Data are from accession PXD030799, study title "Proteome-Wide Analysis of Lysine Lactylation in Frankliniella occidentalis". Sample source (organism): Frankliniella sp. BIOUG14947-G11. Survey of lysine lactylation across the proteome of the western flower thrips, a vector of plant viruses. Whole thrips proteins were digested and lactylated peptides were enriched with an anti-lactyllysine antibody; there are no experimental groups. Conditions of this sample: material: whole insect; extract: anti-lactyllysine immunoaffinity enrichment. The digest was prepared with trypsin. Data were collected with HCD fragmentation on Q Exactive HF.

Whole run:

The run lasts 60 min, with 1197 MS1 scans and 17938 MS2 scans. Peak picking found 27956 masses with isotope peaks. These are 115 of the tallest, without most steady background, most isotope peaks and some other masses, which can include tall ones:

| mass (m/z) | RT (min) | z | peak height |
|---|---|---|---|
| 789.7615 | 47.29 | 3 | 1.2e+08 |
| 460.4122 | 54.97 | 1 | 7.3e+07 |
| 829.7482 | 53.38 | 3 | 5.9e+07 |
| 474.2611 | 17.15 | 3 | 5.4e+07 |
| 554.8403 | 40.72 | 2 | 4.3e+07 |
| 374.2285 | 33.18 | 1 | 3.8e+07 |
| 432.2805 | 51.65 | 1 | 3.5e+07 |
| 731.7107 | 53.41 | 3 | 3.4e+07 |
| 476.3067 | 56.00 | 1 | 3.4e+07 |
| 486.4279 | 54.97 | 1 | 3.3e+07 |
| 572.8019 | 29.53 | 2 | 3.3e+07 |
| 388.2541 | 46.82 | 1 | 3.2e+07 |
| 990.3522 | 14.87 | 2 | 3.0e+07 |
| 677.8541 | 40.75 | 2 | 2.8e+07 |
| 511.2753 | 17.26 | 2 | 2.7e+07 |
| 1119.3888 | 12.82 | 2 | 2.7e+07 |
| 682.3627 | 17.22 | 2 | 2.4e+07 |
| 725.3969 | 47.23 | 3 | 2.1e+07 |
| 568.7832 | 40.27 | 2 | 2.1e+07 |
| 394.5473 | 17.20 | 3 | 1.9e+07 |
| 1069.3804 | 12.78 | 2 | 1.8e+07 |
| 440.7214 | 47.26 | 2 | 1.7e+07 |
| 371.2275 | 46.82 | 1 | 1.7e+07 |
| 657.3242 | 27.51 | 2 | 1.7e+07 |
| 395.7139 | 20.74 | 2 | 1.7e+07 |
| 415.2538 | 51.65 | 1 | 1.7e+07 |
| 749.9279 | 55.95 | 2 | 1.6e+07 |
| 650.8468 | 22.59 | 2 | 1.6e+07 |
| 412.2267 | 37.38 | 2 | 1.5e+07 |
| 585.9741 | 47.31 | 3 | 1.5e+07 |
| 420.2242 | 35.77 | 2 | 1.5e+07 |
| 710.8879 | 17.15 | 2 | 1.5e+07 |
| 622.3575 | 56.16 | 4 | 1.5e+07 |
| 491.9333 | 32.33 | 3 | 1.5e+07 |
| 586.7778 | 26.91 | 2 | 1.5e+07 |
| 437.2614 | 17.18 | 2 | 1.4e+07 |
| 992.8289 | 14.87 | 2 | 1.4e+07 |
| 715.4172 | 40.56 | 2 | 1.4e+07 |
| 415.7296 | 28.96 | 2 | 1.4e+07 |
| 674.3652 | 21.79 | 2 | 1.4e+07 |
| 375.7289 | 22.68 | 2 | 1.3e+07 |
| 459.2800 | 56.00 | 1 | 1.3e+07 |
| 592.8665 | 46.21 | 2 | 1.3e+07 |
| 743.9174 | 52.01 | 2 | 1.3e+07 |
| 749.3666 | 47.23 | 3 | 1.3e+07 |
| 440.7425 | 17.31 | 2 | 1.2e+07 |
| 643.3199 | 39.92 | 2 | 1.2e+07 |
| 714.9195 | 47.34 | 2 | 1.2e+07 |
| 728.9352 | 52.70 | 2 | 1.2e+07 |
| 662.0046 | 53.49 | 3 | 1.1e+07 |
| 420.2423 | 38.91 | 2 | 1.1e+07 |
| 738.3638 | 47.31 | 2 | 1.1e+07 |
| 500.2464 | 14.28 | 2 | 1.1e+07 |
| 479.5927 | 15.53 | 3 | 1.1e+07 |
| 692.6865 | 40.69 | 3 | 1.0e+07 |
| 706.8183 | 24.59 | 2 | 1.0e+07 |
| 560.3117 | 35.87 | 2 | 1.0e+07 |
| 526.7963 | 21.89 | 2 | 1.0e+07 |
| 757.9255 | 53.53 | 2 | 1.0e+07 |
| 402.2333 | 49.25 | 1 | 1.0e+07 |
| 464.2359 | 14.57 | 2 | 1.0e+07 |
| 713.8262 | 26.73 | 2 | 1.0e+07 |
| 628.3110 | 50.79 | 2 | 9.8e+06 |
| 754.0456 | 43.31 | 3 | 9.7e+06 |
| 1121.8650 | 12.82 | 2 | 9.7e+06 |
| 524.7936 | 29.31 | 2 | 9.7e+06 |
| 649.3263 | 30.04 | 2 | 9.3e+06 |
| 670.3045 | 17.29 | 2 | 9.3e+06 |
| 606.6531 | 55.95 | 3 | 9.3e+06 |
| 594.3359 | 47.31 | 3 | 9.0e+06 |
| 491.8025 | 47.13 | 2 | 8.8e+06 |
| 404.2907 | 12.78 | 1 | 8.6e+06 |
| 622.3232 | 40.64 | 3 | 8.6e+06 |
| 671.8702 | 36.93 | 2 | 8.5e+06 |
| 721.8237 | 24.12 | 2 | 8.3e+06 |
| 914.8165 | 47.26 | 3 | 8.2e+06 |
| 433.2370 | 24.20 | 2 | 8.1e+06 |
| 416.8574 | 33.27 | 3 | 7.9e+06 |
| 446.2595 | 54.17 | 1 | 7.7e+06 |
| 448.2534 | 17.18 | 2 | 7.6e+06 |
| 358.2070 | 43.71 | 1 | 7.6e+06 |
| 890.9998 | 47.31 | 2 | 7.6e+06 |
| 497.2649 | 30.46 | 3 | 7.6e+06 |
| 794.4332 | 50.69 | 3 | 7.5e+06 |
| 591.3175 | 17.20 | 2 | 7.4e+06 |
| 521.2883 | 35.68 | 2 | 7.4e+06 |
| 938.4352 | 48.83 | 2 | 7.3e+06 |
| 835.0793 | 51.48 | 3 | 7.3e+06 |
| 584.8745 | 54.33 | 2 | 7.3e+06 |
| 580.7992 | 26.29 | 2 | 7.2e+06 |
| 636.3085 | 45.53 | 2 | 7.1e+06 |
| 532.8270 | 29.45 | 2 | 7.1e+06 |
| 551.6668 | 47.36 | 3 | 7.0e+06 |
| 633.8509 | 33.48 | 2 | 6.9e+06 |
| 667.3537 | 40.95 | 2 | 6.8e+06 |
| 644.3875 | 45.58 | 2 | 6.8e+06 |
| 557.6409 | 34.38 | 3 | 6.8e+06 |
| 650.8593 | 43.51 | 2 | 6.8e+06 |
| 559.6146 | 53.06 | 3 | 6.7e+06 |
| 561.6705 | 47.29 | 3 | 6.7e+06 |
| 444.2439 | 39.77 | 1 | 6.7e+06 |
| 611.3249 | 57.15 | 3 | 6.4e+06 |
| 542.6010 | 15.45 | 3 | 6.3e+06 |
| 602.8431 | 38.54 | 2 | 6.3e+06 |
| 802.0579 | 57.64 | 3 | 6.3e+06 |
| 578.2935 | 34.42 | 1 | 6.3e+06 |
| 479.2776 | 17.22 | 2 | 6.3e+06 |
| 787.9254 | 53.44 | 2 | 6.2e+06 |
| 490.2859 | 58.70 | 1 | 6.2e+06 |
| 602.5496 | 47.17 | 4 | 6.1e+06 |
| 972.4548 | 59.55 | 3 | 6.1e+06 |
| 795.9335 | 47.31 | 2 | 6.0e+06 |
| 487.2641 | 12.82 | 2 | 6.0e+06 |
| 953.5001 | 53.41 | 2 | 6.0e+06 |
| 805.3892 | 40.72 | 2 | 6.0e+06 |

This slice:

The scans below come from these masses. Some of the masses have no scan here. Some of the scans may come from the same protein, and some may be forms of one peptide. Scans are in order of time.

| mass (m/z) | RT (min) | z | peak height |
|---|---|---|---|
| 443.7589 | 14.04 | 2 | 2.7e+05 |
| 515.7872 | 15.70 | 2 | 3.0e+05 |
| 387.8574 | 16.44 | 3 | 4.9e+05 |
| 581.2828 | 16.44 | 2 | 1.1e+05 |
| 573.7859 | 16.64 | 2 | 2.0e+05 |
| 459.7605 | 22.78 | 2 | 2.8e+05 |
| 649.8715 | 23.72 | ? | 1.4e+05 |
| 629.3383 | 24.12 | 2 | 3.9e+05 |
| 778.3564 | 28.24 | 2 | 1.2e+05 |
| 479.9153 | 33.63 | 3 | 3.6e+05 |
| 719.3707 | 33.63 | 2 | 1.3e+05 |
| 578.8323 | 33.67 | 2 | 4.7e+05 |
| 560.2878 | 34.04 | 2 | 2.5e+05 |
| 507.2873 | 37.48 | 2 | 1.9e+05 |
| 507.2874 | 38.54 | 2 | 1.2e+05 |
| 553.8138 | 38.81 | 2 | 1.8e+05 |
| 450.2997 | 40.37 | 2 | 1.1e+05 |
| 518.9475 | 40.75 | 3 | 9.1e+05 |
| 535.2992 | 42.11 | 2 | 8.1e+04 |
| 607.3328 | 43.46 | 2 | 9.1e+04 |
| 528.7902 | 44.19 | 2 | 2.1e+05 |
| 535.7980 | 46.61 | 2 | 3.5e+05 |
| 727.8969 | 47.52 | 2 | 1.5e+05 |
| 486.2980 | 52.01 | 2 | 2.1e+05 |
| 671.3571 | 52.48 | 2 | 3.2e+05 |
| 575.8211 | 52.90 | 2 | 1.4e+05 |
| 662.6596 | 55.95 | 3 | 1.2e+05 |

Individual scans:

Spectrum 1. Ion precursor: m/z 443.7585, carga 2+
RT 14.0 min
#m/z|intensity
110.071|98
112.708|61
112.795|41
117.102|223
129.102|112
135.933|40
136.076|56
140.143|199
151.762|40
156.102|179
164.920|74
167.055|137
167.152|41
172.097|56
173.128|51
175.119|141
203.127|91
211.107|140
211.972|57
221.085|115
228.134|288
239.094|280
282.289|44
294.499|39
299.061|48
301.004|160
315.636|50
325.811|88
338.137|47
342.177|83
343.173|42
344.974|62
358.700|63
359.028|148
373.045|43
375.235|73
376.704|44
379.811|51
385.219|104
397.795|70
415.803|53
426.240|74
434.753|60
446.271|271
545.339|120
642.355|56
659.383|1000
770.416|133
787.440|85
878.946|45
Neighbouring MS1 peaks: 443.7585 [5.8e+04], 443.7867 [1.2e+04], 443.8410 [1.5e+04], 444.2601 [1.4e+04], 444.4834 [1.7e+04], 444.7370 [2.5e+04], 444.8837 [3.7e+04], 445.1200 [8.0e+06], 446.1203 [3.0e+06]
Assignments:
175.119,y1
211.107,b2-NH3
228.134,b2
342.177,b3
375.235,y2
434.753,p-H2O^2+
446.271,y3
545.339,y4
642.355,y5-NH3
659.383,y5
770.416,y6-NH3
787.440,y6
Rank 1: VQNVAK[+72.0211]R
Assignment confidence: 0.90

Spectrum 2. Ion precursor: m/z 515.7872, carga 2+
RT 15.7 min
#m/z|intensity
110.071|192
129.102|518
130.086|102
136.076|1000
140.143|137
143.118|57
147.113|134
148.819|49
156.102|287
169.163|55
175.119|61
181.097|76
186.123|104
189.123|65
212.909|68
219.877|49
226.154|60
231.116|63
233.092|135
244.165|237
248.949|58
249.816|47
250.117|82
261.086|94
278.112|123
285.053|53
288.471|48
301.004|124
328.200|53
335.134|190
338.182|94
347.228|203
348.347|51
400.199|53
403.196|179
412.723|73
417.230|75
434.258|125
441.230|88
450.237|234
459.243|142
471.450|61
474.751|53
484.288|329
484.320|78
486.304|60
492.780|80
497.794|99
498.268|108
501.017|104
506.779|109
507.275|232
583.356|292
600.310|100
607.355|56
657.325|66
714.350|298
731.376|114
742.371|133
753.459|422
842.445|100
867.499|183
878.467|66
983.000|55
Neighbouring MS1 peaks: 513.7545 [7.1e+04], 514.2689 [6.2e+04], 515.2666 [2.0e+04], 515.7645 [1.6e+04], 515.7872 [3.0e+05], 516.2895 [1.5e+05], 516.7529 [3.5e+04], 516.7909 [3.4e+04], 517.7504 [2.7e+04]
Assignments:
110.071,immonium H
129.102,y1-H2O
130.086,y1-NH3
136.076,immonium Y
147.113,y1
250.117,a2
261.086,b2-NH3
278.112,b2
335.134,b3
338.182,HK[+72.0211] internal
347.228,y2
434.258,y7^2+
484.288,y3
506.779,p-H2O^2+
507.275,p-NH3^2+
583.356,y4
753.459,y6
867.499,y7
Rank 1: YNGLVHK[+72.0211]K
Assignment confidence: 0.90

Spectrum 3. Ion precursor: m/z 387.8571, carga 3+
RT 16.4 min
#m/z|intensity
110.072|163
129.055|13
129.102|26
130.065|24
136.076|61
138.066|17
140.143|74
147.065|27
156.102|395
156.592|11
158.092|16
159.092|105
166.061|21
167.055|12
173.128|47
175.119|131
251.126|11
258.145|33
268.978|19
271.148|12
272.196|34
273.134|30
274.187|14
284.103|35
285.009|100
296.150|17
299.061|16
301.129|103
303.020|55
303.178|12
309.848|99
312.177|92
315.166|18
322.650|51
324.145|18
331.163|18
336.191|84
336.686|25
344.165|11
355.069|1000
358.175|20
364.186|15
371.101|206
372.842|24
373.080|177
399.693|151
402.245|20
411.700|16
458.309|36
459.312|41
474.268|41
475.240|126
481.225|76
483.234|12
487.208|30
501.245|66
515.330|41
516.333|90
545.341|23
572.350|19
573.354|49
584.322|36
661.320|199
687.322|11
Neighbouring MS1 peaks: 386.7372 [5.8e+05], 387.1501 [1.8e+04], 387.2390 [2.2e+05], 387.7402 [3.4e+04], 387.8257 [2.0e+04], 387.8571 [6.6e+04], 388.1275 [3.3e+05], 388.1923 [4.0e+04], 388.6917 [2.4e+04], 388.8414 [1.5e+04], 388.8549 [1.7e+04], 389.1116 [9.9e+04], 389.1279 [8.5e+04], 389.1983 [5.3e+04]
Assignments:
110.072,immonium H
136.076,immonium Y
156.592,y2^2+
158.092,y1-NH3
159.092,immonium W
173.128,a1
175.119,y1
251.126,b3^2+
312.177,y2
322.650,y4-NH3^2+
331.163,y4^2+
336.191,a2
344.165,b4^2+
364.186,b2
399.693,y5^2+
475.240,y3
481.225,y6^2+
483.234,b3-H2O
487.208,YHW internal
501.245,b3
661.320,y4
687.322,b4
Rank 1: K[+72.0211]YHWYHR
Assignment confidence: 0.90

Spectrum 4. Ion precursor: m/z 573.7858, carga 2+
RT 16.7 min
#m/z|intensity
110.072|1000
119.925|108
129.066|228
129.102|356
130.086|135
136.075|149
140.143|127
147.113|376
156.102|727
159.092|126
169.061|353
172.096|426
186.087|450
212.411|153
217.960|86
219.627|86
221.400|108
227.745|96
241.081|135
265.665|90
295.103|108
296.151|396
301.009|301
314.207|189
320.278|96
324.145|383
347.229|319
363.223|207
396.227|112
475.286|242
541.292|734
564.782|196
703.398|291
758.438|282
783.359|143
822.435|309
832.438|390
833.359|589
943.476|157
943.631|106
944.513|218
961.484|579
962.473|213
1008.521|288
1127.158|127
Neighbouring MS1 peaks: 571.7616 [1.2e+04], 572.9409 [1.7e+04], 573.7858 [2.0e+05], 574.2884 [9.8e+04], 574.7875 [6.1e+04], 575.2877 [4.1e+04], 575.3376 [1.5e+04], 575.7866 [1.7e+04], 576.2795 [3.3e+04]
Assignments:
129.102,y1-H2O
130.086,y1-NH3
147.113,y1
169.061,b2-NH3
186.087,b2
347.229,y2
475.286,y3
564.782,p-H2O^2+
703.398,y5
832.438,y6
943.476,y7-H2O
961.484,y7
Rank 1: GQEEDIQK[+72.0211]K
Assignment confidence: 0.75
Other possibilities: another sequence or form [0.25]

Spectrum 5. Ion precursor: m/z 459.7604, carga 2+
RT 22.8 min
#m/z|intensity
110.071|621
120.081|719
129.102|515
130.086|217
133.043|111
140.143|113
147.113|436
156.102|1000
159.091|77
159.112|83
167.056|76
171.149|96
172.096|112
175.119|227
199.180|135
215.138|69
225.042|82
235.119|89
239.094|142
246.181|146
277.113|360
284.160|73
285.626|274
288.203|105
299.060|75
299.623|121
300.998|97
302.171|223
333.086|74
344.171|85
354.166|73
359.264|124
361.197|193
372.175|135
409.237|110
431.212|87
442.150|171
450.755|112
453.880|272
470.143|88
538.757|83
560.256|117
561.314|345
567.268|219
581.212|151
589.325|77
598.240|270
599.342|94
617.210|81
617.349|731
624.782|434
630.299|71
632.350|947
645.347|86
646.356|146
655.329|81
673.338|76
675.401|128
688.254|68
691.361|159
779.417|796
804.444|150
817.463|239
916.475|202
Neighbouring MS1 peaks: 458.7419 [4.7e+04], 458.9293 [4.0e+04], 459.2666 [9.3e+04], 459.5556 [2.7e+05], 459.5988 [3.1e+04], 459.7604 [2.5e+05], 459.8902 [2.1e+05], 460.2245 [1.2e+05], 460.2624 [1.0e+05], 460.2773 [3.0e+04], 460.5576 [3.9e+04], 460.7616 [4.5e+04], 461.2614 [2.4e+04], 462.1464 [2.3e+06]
Assignments:
129.102,y1-H2O
130.086,y1-NH3
147.113,y1
246.181,y2
284.160,b2-H2O
302.171,b2
354.166,EEL-H2O internal
359.264,y3
372.175,EEL internal
409.237,y6^2+
431.212,b3
450.755,p-H2O^2+
560.256,b4
599.342,y5-H2O
617.349,y5
645.347,a5
655.329,b5-H2O
673.338,b5
817.463,y6
Rank 1: TK[+72.0211]EELVK
Assignment confidence: 0.90

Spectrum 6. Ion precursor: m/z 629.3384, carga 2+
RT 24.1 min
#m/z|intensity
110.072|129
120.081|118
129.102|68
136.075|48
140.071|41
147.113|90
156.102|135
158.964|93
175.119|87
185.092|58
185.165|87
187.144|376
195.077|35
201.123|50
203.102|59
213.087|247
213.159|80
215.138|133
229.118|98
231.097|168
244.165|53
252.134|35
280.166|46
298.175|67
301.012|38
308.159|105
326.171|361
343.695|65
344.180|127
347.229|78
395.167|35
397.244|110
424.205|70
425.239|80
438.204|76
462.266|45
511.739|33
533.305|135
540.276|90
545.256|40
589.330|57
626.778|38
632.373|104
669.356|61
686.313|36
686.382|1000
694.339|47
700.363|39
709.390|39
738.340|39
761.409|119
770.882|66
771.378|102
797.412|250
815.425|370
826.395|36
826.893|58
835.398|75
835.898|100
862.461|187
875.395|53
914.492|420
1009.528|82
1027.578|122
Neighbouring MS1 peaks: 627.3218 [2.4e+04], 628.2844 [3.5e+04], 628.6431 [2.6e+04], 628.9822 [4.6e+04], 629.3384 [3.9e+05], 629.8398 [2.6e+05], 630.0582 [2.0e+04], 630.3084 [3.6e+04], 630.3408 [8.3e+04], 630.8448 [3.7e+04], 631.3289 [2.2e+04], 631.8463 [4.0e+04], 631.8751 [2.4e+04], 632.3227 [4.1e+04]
Assignments:
129.102,y1-H2O
147.113,y1
185.165,IV-CO internal
187.144,TI-CO internal
201.123,VE-CO internal
203.102,a2
213.087,b2-H2O
213.159,IV internal
215.138,TI internal
229.118,VE internal
231.097,b2
326.171,b3-H2O
343.695,y5^2+
344.180,b3
347.229,y2
425.239,b4-H2O
540.276,PNQK[+72.0211] internal
589.330,y4
686.382,y5
797.412,y6-H2O
815.425,y6
914.492,y7
1027.578,y8
Rank 1: ETIVEPNQK[+72.0211]K
Assignment confidence: 0.90

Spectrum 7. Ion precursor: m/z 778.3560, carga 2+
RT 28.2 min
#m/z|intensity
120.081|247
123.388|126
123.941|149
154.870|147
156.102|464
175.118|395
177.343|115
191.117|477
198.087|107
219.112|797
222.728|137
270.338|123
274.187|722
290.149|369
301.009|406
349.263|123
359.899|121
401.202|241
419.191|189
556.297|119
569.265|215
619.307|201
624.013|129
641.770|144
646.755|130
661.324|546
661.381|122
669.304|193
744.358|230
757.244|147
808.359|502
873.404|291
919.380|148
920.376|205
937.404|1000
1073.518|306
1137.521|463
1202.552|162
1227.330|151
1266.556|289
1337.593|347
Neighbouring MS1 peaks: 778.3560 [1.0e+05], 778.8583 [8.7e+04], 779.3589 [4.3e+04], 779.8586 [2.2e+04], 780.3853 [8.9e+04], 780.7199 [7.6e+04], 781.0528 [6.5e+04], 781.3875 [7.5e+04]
Assignments:
120.081,immonium F
175.118,y1
191.117,a2
219.112,b2
274.187,y2
290.149,b3
401.202,AEK[+72.0211] internal
419.191,b4
569.265,y9^2+
619.307,b5
641.770,b11^2+
661.324,y6
669.304,y11^2+
744.358,y7-CH4SO
808.359,y7
873.404,y8-CH4SO
920.376,y8-NH3
937.404,y8
1073.518,y9-CH4SO
1137.521,y9
1266.556,y10
1337.593,y11
Rank 1: AFAEK[+72.0211]EM[+15.9949]GTNDVR
Assignment confidence: 0.90

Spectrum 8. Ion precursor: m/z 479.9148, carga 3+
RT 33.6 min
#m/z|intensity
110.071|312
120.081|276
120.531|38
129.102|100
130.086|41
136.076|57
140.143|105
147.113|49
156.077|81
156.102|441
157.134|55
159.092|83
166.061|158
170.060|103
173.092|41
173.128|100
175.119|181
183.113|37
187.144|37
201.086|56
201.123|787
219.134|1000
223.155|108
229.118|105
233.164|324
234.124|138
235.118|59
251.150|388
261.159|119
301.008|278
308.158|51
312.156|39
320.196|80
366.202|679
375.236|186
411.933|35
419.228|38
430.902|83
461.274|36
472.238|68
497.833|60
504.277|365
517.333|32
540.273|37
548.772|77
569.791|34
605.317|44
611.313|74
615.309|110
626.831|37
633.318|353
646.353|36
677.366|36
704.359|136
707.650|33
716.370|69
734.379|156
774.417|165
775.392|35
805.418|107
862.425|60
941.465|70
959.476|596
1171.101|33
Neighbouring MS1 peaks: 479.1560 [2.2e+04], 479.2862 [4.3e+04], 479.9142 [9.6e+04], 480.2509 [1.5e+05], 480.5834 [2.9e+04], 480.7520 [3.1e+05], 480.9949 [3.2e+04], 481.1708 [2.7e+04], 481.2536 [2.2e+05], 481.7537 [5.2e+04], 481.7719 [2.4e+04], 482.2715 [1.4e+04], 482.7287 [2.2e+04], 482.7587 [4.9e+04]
Assignments:
110.071,immonium H
175.119,y1
201.123,a2
229.118,b2
308.158,y4-H2O^2+
375.236,y2
504.277,y3
548.772,y9^2+
605.317,y10^2+
615.309,y4-H2O
633.318,y4
704.359,y5
716.370,b7-H2O
734.379,b7
775.392,y6
805.418,b8
862.425,y7
941.465,y8-H2O
959.476,y8
Rank 1: DLLHPSAAEEK[+72.0211]R
Assignment confidence: 0.90

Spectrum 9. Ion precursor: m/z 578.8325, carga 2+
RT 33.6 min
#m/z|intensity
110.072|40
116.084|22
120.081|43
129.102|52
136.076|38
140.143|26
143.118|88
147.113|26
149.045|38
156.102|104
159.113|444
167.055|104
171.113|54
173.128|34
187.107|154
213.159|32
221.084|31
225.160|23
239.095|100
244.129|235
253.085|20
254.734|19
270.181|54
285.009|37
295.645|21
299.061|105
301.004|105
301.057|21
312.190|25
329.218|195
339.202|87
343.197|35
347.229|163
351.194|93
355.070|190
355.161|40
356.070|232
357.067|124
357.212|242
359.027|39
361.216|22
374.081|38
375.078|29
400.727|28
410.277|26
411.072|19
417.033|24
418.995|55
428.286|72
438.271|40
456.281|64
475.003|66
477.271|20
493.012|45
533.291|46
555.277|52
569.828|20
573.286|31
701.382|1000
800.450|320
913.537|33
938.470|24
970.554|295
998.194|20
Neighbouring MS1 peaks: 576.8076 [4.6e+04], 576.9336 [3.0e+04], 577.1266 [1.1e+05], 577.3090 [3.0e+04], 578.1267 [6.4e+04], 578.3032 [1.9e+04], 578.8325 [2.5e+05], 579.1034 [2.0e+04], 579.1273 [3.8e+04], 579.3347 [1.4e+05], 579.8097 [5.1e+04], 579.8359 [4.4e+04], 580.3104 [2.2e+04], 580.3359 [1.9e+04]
Assignments:
129.102,y1-H2O
143.118,GI-CO internal
147.113,y1
159.113,a2
171.113,GI internal
187.107,b2
213.159,IV internal
244.129,b3
270.181,VGI internal
329.218,y2-H2O
339.202,b4-H2O
347.229,y2
351.194,y6^2+
355.161,PAAD internal
357.212,b4
400.727,y7^2+
428.286,a5
438.271,b5-H2O
456.281,b5
477.271,y9-NH3^2+
533.291,y4
555.277,PAADK[+72.0211] internal
569.828,p-H2O^2+
701.382,y6
800.450,y7
913.537,y8
970.554,y9
Rank 1: SVGIVPAADK[+72.0211]K
Assignment confidence: 0.90

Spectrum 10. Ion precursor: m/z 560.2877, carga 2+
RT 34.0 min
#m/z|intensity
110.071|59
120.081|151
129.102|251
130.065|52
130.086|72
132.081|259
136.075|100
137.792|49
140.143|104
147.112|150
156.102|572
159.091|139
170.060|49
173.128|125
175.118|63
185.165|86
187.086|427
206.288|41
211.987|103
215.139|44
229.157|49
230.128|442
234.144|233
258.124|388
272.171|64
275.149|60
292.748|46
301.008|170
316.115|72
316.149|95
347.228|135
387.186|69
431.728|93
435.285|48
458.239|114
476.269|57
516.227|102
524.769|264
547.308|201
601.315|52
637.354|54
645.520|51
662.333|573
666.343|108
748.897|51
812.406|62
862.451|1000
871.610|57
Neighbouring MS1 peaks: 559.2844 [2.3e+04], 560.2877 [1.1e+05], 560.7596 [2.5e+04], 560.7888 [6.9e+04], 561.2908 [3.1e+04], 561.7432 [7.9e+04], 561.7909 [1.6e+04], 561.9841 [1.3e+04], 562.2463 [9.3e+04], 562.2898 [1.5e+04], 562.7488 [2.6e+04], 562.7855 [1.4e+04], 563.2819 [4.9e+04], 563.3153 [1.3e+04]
Assignments:
129.102,y1-H2O
130.086,y1-NH3
147.112,y1
159.091,immonium W
230.128,a2
234.144,y2
258.124,b2
316.115,DAE internal
316.149,K[+72.0211]D internal
347.228,y3
387.186,K[+72.0211]DA internal
431.728,y7^2+
458.239,b3
476.269,y4
516.227,K[+72.0211]DAE internal
524.769,y8^2+
547.308,y5
662.333,y6
862.451,y7
Rank 1: AWK[+72.0211]DAEISK
Assignment confidence: 0.90

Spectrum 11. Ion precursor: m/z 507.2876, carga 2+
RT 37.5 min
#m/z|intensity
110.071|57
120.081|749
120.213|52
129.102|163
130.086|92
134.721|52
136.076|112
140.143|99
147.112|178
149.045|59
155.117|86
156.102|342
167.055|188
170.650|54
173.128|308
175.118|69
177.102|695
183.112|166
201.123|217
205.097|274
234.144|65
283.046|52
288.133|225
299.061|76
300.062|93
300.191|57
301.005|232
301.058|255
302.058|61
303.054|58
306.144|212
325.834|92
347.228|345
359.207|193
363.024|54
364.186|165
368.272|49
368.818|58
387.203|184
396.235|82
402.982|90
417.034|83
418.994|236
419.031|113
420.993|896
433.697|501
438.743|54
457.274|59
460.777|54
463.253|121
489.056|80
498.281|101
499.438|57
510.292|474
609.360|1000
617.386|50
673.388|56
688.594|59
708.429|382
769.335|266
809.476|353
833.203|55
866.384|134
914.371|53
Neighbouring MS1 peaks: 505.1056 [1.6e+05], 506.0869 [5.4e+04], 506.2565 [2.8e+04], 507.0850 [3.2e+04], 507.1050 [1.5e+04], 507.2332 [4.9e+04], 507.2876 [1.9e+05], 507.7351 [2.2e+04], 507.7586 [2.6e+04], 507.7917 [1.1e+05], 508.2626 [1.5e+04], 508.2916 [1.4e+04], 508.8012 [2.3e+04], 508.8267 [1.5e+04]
Assignments:
120.081,immonium F
129.102,y1-H2O
130.086,y1-NH3
136.076,immonium Y
147.112,y1
173.128,TV-CO internal
177.102,a2
183.112,TV-H2O internal
201.123,TV internal
205.097,b2
288.133,b3-H2O
300.191,TVV internal
306.144,b3
347.228,y2
364.186,YK[+72.0211] internal
387.203,b4-H2O
396.235,y6-H2O^2+
463.253,VYK[+72.0211] internal
498.281,p-H2O^2+
510.292,y3
609.360,y4
708.429,y5
809.476,y6
Rank 1: GFTVVYK[+72.0211]K
Assignment confidence: 0.90

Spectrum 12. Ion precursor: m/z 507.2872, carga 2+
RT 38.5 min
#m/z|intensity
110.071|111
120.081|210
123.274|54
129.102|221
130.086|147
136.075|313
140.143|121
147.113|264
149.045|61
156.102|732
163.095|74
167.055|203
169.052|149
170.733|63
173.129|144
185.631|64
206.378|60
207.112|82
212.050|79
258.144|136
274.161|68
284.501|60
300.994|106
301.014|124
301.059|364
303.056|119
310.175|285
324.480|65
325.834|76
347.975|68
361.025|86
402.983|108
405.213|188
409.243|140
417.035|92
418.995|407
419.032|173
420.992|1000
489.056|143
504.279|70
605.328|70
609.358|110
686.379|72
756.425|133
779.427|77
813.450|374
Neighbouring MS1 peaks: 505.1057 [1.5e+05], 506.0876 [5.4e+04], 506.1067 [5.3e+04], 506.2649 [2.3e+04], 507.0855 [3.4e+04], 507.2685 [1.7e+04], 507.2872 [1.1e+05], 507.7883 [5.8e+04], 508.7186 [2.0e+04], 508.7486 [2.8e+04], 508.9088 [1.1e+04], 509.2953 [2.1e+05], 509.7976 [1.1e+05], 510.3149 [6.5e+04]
Assignments:
120.081,immonium F
129.102,y1-H2O
130.086,y1-NH3
136.075,immonium Y
147.113,y1
173.129,a1
258.144,b2
310.175,y2
405.213,b3
409.243,y3
605.328,b5
609.358,y5
686.379,b6-H2O
756.425,y6
813.450,y7
Rank 1: K[+72.0211]GFTVVYK
Assignment confidence: 0.90

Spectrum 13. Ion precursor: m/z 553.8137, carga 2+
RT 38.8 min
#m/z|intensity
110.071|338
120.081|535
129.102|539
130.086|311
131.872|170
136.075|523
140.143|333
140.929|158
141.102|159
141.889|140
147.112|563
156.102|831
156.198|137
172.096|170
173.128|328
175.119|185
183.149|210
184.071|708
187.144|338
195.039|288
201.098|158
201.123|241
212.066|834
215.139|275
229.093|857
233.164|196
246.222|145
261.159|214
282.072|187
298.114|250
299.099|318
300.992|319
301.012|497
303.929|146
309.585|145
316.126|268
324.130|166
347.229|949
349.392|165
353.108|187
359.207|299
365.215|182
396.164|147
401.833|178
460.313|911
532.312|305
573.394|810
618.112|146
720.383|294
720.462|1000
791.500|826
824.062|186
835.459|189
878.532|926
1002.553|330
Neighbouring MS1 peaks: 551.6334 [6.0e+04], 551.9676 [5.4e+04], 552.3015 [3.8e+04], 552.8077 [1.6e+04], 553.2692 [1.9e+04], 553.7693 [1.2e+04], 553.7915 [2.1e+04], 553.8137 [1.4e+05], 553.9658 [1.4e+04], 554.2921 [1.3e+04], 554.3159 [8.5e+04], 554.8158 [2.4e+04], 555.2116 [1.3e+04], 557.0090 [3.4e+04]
Assignments:
120.081,immonium F
129.102,y1-H2O
130.086,y1-NH3
147.112,y1
201.098,a2
212.066,b2-NH3
229.093,b2
233.164,FL-CO internal
261.159,FL internal
298.114,b3-H2O
299.099,b3-NH3
316.126,b3
347.229,y2
460.313,y3
573.394,y4
720.462,y5
791.500,y6
878.532,y7
Rank 1: NNSAFLLK[+72.0211]K
Assignment confidence: 0.90

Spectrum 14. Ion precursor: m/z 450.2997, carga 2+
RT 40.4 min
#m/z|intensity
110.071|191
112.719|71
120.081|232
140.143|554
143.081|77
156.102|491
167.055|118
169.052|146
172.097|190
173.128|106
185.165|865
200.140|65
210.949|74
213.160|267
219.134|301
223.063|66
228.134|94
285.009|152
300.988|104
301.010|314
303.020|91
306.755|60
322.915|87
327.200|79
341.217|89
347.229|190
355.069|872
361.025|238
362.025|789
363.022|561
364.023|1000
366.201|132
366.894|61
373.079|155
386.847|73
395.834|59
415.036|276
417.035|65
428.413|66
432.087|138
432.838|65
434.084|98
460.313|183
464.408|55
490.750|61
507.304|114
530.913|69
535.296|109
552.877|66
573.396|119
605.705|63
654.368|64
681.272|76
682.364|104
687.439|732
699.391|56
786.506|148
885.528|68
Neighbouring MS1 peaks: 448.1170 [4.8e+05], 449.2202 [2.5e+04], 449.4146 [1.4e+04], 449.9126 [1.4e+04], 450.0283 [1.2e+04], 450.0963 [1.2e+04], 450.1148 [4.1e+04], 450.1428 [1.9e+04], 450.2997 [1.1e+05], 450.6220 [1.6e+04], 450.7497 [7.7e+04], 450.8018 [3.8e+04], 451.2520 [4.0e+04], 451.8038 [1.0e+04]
Assignments:
185.165,a2
213.160,b2
219.134,y1
327.200,b3
341.217,NLL internal
347.229,y2
460.313,y3
573.396,y4
687.439,y5
786.506,y6
Rank 1: LVNLLKK[+72.0211]
Assignment confidence: 0.85
Other possibilities: another sequence or form [0.15]

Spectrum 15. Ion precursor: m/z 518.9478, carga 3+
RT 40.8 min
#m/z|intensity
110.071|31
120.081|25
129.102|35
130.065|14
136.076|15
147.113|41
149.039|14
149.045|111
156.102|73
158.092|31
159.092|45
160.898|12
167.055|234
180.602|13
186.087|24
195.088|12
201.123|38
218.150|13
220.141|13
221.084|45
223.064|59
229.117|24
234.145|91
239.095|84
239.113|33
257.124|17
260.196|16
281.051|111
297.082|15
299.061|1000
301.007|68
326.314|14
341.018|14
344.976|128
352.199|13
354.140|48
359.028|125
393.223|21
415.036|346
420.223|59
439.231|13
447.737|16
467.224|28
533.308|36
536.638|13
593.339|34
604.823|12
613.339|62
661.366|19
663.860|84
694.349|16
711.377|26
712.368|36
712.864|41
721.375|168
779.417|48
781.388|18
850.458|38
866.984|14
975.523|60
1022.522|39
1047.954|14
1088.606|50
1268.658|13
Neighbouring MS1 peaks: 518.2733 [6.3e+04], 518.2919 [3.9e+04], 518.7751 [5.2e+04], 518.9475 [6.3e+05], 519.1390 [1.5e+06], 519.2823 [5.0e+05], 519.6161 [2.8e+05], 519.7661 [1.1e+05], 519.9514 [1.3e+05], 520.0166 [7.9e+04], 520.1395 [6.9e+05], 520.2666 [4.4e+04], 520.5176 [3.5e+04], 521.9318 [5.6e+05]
Assignments:
110.071,immonium H
129.102,y1-H2O
147.113,y1
159.092,immonium W
201.123,a2
229.117,b2
234.145,y2
352.199,THL internal
354.140,DTH internal
420.223,y3
439.231,a4
447.737,b7^2+
467.224,b4
533.308,y4
604.823,y9-NH3^2+
613.339,y9^2+
661.366,y5
663.860,y10^2+
694.349,b6
712.368,y11-H2O^2+
712.864,y11-NH3^2+
721.375,y11^2+
975.523,y7
1022.522,b8
1088.606,y8
Rank 1: IDTHLNK[+72.0211]QLWSK
Assignment confidence: 0.90

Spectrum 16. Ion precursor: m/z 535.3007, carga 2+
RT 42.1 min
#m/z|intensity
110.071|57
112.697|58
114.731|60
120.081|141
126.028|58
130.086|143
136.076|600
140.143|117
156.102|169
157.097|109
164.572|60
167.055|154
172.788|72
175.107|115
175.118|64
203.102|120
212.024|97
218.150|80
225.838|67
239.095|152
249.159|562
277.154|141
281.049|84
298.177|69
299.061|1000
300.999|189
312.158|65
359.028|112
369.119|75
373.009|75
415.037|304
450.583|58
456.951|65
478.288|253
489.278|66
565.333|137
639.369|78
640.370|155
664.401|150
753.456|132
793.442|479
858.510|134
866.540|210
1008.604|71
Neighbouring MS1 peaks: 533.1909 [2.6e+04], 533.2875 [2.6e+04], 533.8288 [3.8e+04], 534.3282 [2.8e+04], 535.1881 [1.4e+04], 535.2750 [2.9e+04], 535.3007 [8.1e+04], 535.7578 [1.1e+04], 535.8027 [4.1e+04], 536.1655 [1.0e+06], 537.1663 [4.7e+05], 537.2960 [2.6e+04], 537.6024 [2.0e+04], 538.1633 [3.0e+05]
Assignments:
120.081,immonium F
130.086,y1-NH3
136.076,immonium Y
218.150,y2
249.159,a2
277.154,b2
565.333,y4
664.401,y5
793.442,y6
Rank 1: YIEVFK[+72.0211]AK
Assignment confidence: 0.90

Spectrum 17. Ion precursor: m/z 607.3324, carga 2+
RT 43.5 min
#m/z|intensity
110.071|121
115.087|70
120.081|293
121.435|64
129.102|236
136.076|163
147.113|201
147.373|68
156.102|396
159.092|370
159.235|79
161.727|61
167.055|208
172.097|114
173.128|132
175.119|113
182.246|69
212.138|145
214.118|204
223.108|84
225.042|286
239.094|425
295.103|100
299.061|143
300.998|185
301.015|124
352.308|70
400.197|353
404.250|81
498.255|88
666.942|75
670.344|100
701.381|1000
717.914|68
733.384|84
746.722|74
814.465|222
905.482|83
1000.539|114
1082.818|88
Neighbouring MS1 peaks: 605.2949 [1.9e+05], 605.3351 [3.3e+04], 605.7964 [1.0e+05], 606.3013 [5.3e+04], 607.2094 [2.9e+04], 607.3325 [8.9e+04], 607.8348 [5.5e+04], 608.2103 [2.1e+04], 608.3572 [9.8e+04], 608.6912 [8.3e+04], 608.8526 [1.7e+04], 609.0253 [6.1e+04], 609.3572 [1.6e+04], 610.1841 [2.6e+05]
Assignments:
129.102,y1-H2O
147.113,y1
159.092,immonium W
214.118,b2
400.197,b3
404.250,y3
498.255,PAEK[+72.0211] internal
701.381,y6
814.465,y7
1000.539,y8
Rank 1: VNWLPAEK[+72.0211]GK
Assignment confidence: 0.90

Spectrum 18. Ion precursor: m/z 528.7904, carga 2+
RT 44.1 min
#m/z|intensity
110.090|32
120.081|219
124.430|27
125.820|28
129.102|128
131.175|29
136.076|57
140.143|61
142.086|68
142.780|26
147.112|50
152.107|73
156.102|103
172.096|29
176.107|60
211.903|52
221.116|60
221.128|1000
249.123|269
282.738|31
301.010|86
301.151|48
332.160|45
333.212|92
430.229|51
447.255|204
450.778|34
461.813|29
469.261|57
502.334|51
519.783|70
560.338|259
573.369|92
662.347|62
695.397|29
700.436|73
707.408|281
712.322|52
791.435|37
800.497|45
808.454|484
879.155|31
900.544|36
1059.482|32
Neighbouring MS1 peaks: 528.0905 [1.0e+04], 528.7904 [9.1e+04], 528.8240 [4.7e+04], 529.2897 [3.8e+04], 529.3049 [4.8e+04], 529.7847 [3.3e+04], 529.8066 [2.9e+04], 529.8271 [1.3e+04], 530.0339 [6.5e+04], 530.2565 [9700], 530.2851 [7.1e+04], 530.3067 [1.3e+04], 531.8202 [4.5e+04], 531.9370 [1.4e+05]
Assignments:
120.081,immonium F
129.102,y1-H2O
147.112,y1
221.128,a2
249.123,b2
301.151,NK[+58.0055] internal
332.160,b3-H2O
333.212,y2
430.229,y3-NH3
447.255,y3
469.261,y7-H2O^2+
519.783,p-H2O^2+
560.338,y4
707.408,y5
791.435,y6-NH3
808.454,y6
Rank 1: TFTFLNK[+58.0055]K
Assignment confidence: 0.75
Other possibilities: another sequence or form [0.25]

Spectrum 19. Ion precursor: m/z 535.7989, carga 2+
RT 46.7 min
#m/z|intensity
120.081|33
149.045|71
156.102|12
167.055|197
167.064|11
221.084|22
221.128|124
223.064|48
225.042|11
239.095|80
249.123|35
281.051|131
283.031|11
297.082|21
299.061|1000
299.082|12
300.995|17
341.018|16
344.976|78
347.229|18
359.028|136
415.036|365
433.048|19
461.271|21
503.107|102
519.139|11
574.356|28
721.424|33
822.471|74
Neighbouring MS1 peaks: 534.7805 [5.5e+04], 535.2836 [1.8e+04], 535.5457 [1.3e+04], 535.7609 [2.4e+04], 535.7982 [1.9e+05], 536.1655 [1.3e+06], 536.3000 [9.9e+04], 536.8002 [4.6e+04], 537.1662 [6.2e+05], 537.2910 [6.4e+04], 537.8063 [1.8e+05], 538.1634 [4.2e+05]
Assignments:
120.081,immonium F
221.128,a2
249.123,b2
347.229,y2
461.271,y3
574.356,y4
721.424,y5
822.471,y6
Rank 1: TFTFLNK[+72.0211]K
Assignment confidence: 0.35
Other possibilities: TFTFLNKK[+72.0211] [0.05]; another sequence or form [0.60]
The peaks do not settle the modification site.

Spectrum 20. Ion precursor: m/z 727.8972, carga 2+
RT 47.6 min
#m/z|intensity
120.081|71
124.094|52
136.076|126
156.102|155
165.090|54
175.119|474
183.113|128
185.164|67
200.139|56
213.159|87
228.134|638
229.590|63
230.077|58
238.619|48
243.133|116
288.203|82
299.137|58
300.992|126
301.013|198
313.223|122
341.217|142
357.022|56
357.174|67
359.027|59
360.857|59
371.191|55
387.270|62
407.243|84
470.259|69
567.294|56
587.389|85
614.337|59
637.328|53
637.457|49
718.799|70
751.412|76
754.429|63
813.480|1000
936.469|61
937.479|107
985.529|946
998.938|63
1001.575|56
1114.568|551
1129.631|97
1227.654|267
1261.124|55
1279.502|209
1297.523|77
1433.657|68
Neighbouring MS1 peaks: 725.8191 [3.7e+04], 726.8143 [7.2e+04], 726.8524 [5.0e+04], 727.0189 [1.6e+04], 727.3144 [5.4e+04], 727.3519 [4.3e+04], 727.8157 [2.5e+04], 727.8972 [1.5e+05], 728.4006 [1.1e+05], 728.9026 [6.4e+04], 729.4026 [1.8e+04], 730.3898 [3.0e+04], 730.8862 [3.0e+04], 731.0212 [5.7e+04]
Assignments:
175.119,y1
185.164,VL-CO internal
200.139,a3
213.159,VL internal
228.134,b3
243.133,LE internal
288.203,y2
313.223,a4
341.217,b4
387.270,y3
407.243,y6^2+
470.259,b5
587.389,y4
614.337,y10^2+
813.480,y6
985.529,y8
1114.568,y9
1227.654,y10
Rank 1: GAVLEGDPEK[+72.0211]VLR
Assignment confidence: 0.45
Other possibilities: GAVIEGDPEK[+72.0211]VLR [0.45]
Mass alone cannot separate the I and L versions.

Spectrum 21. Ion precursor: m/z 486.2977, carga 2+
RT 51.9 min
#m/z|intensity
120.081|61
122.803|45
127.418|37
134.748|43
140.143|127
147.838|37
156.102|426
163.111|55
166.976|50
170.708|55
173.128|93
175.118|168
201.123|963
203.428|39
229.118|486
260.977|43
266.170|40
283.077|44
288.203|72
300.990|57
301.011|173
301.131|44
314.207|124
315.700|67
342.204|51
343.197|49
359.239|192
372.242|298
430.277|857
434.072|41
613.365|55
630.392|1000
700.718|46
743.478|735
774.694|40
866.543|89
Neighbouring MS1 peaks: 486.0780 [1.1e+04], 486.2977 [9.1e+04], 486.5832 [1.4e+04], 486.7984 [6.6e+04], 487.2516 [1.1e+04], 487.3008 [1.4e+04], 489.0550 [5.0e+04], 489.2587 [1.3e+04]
Assignments:
175.118,y1
201.123,a2
229.118,b2
288.203,y2
314.207,a3
315.700,y5^2+
342.204,b3
343.197,K[+72.0211]AA internal
359.239,y3
372.242,y6^2+
430.277,y4
630.392,y5
743.478,y6
Rank 1: DLLK[+72.0211]AALR
Assignment confidence: 0.90

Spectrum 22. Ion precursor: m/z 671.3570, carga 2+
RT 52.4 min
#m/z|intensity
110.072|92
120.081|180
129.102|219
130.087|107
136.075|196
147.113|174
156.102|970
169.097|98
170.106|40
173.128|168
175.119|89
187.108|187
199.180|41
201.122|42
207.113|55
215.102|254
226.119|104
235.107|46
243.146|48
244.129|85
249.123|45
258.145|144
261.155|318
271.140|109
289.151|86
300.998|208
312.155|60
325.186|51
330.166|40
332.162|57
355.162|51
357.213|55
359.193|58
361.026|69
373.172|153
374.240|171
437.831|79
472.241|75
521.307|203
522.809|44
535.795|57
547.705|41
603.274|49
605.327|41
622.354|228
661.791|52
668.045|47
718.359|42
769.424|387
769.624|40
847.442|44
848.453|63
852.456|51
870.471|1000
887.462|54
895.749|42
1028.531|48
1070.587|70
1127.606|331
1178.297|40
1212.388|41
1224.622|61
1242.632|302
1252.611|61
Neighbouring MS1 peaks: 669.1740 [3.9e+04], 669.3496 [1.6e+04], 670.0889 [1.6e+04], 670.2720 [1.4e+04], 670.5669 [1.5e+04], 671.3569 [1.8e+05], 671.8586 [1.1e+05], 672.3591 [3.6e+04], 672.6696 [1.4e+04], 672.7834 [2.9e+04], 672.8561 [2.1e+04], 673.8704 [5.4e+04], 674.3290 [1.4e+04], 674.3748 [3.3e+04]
Assignments:
120.081,immonium F
129.102,y1-H2O
130.087,y1-NH3
147.113,y1
187.108,a2
215.102,b2
243.146,y2-H2O
244.129,a3
249.123,TF internal
258.145,GK[+72.0211] internal
261.155,y2
357.213,y3-NH3
359.193,GK[+72.0211]T internal
373.172,DGK[+72.0211] internal
374.240,y3
472.241,b4
521.307,y4
535.795,y8^2+
605.327,y5-NH3
622.354,y5
769.424,y6
852.456,y7-H2O
870.471,y7
1070.587,y8
1127.606,y9
1224.622,y10-H2O
1242.632,y10
Rank 1: VDGK[+72.0211]TFTFLNK
Assignment confidence: 0.90

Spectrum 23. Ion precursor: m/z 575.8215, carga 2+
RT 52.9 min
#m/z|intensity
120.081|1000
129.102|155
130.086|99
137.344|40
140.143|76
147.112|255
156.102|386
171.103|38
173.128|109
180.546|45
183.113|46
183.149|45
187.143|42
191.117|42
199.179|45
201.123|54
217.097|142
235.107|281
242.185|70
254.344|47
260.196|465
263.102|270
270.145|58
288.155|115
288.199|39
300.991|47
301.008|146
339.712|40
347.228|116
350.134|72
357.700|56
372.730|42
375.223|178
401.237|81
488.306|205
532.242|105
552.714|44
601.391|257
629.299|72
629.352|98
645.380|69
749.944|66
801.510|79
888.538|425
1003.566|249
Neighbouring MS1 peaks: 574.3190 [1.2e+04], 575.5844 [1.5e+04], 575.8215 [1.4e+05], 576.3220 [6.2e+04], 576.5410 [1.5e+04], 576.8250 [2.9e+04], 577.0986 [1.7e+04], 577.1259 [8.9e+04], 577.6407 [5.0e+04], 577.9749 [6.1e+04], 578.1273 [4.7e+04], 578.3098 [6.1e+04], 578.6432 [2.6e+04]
Assignments:
120.081,immonium F
129.102,y1-H2O
130.086,y1-NH3
147.112,y1
235.107,a2
242.185,y2-H2O
260.196,y2
263.102,b2
270.145,SK[+72.0211]-H2O internal
288.155,SK[+72.0211] internal
350.134,b3
375.223,y3
401.237,SK[+72.0211]I internal
488.306,y4
532.242,b4-H2O
601.391,y5
801.510,y6
888.538,y7
1003.566,y8
Rank 1: FDSK[+72.0211]ILDIK
Assignment confidence: 0.90

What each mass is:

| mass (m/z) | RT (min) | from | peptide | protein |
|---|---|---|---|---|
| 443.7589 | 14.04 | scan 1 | VQNVAK[+72.0211]R | Large ribosomal subunit protein eL14 (A0A6J1T0R6) |
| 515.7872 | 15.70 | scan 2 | YNGLVHK[+72.0211]K | Large ribosomal subunit protein eL28 (A0A6J1S8K5) |
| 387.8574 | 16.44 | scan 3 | K[+72.0211]YHWYHR | NADH dehydrogenase [ubiquinone] 1 beta subcomplex subunit 10 (A0A6J1S995) |
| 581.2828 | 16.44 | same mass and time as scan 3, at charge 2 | K[+72.0211]YHWYHR | NADH dehydrogenase [ubiquinone] 1 beta subcomplex subunit 10 (A0A6J1S995) |
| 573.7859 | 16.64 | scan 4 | GQEEDIQK[+72.0211]K (uncertain) | Large ribosomal subunit protein eL24 (A0A6J1S1Y0), if the peptide is right |
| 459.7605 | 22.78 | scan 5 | TK[+72.0211]EELVK | Large ribosomal subunit protein eL14 (A0A6J1T0R6) |
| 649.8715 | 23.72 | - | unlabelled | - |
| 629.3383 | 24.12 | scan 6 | ETIVEPNQK[+72.0211]K | NADH dehydrogenase [ubiquinone] 1 beta subcomplex subunit 10 (A0A6J1S995) |
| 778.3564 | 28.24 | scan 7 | AFAEK[+72.0211]EM[+15.9949]GTNDVR | Large ribosomal subunit protein eL31 (A0A6J1TLV1) |
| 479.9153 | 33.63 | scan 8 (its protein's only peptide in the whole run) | DLLHPSAAEEK[+72.0211]R | 40S ribosomal protein S27 (A0A6J1SZ12) (rests on one peptide) |
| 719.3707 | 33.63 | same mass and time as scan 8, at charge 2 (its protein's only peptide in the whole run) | DLLHPSAAEEK[+72.0211]R | 40S ribosomal protein S27 (A0A6J1SZ12) (rests on one peptide) |
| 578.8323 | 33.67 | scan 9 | SVGIVPAADK[+72.0211]K | Large ribosomal subunit protein eL28 (A0A6J1S8K5) |
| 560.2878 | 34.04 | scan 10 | AWK[+72.0211]DAEISK | Large ribosomal subunit protein eL14 (A0A6J1T0R6) |
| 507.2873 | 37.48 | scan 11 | GFTVVYK[+72.0211]K | Large ribosomal subunit protein eL28 (A0A6J1S8K5) |
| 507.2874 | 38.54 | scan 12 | K[+72.0211]GFTVVYK | Large ribosomal subunit protein eL28 (A0A6J1S8K5) |
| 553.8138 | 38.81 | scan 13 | NNSAFLLK[+72.0211]K | Large ribosomal subunit protein eL28 (A0A6J1S8K5) |
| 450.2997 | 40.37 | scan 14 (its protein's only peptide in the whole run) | LVNLLKK[+72.0211] | Glutathione S-transferase 1-1 (A0A6J1SJW5) (rests on one peptide) |
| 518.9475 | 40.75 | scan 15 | IDTHLNK[+72.0211]QLWSK | Large ribosomal subunit protein eL31 (A0A6J1TLV1) |
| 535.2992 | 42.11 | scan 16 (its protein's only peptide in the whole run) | YIEVFK[+72.0211]AK | Heterogeneous nuclear ribonucleoprotein H (A0A6J1SVS8) (rests on one peptide) |
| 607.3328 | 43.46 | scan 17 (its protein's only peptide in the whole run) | VNWLPAEK[+72.0211]GK | AP complex subunit beta (A0A6J1TIG6) (rests on one peptide) |
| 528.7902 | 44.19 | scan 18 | TFTFLNK[+58.0055]K (uncertain) | Large ribosomal subunit protein eL24 (A0A6J1S1Y0), if the peptide is right |
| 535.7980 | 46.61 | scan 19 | TFTFLNK[+72.0211]K (only a guess) | Large ribosomal subunit protein eL24 (A0A6J1S1Y0), if the peptide is right |
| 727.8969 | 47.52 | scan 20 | GAVLEGDPEK[+72.0211]VLR (I or L uncertain) | Mitochondrial import inner membrane translocase subunit TIM44 (A0A6J1TFY5) |
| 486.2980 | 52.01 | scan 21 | DLLK[+72.0211]AALR | Large ribosomal subunit protein eL28 (A0A6J1S8K5) |
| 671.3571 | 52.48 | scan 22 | VDGK[+72.0211]TFTFLNK | Large ribosomal subunit protein eL24 (A0A6J1S1Y0) |
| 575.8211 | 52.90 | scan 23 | FDSK[+72.0211]ILDIK | Mitochondrial import inner membrane translocase subunit TIM44 (A0A6J1TFY5) |
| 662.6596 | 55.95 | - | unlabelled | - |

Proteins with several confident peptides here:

- Scans 1, 5 and 10: 3 peptides of Large ribosomal subunit protein eL14 (LOC113212243, A0A6J1T0R6, Frankliniella occidentalis). These scans cover residues 76-84, 95-101 and 144-150 of its 169 residues.
- Scans 2, 9, 11, 12, 13 and 21: 6 peptides of Large ribosomal subunit protein eL28 (LOC113205831, A0A6J1S8K5, Frankliniella occidentalis). These scans cover residues 12-20, 42-68 and 107-114 of its 138 residues.
- Scans 3 and 6: 2 peptides of NADH dehydrogenase [ubiquinone] 1 beta subcomplex subunit 10 (LOC113204330, A0A6J1S995, Frankliniella occidentalis). These scans cover residues 30-45 of its 165 residues.
- Scans 7 and 15: 2 peptides of Large ribosomal subunit protein eL31 (LOC113217889, A0A6J1TLV1, Frankliniella occidentalis). These scans cover residues 46-70 of its 122 residues.
- Scans 20 and 23: 2 peptides of Mitochondrial import inner membrane translocase subunit TIM44 (LOC113216786, A0A6J1TFY5, Frankliniella occidentalis). These scans cover residues 355-363 and 396-408 of its 442 residues.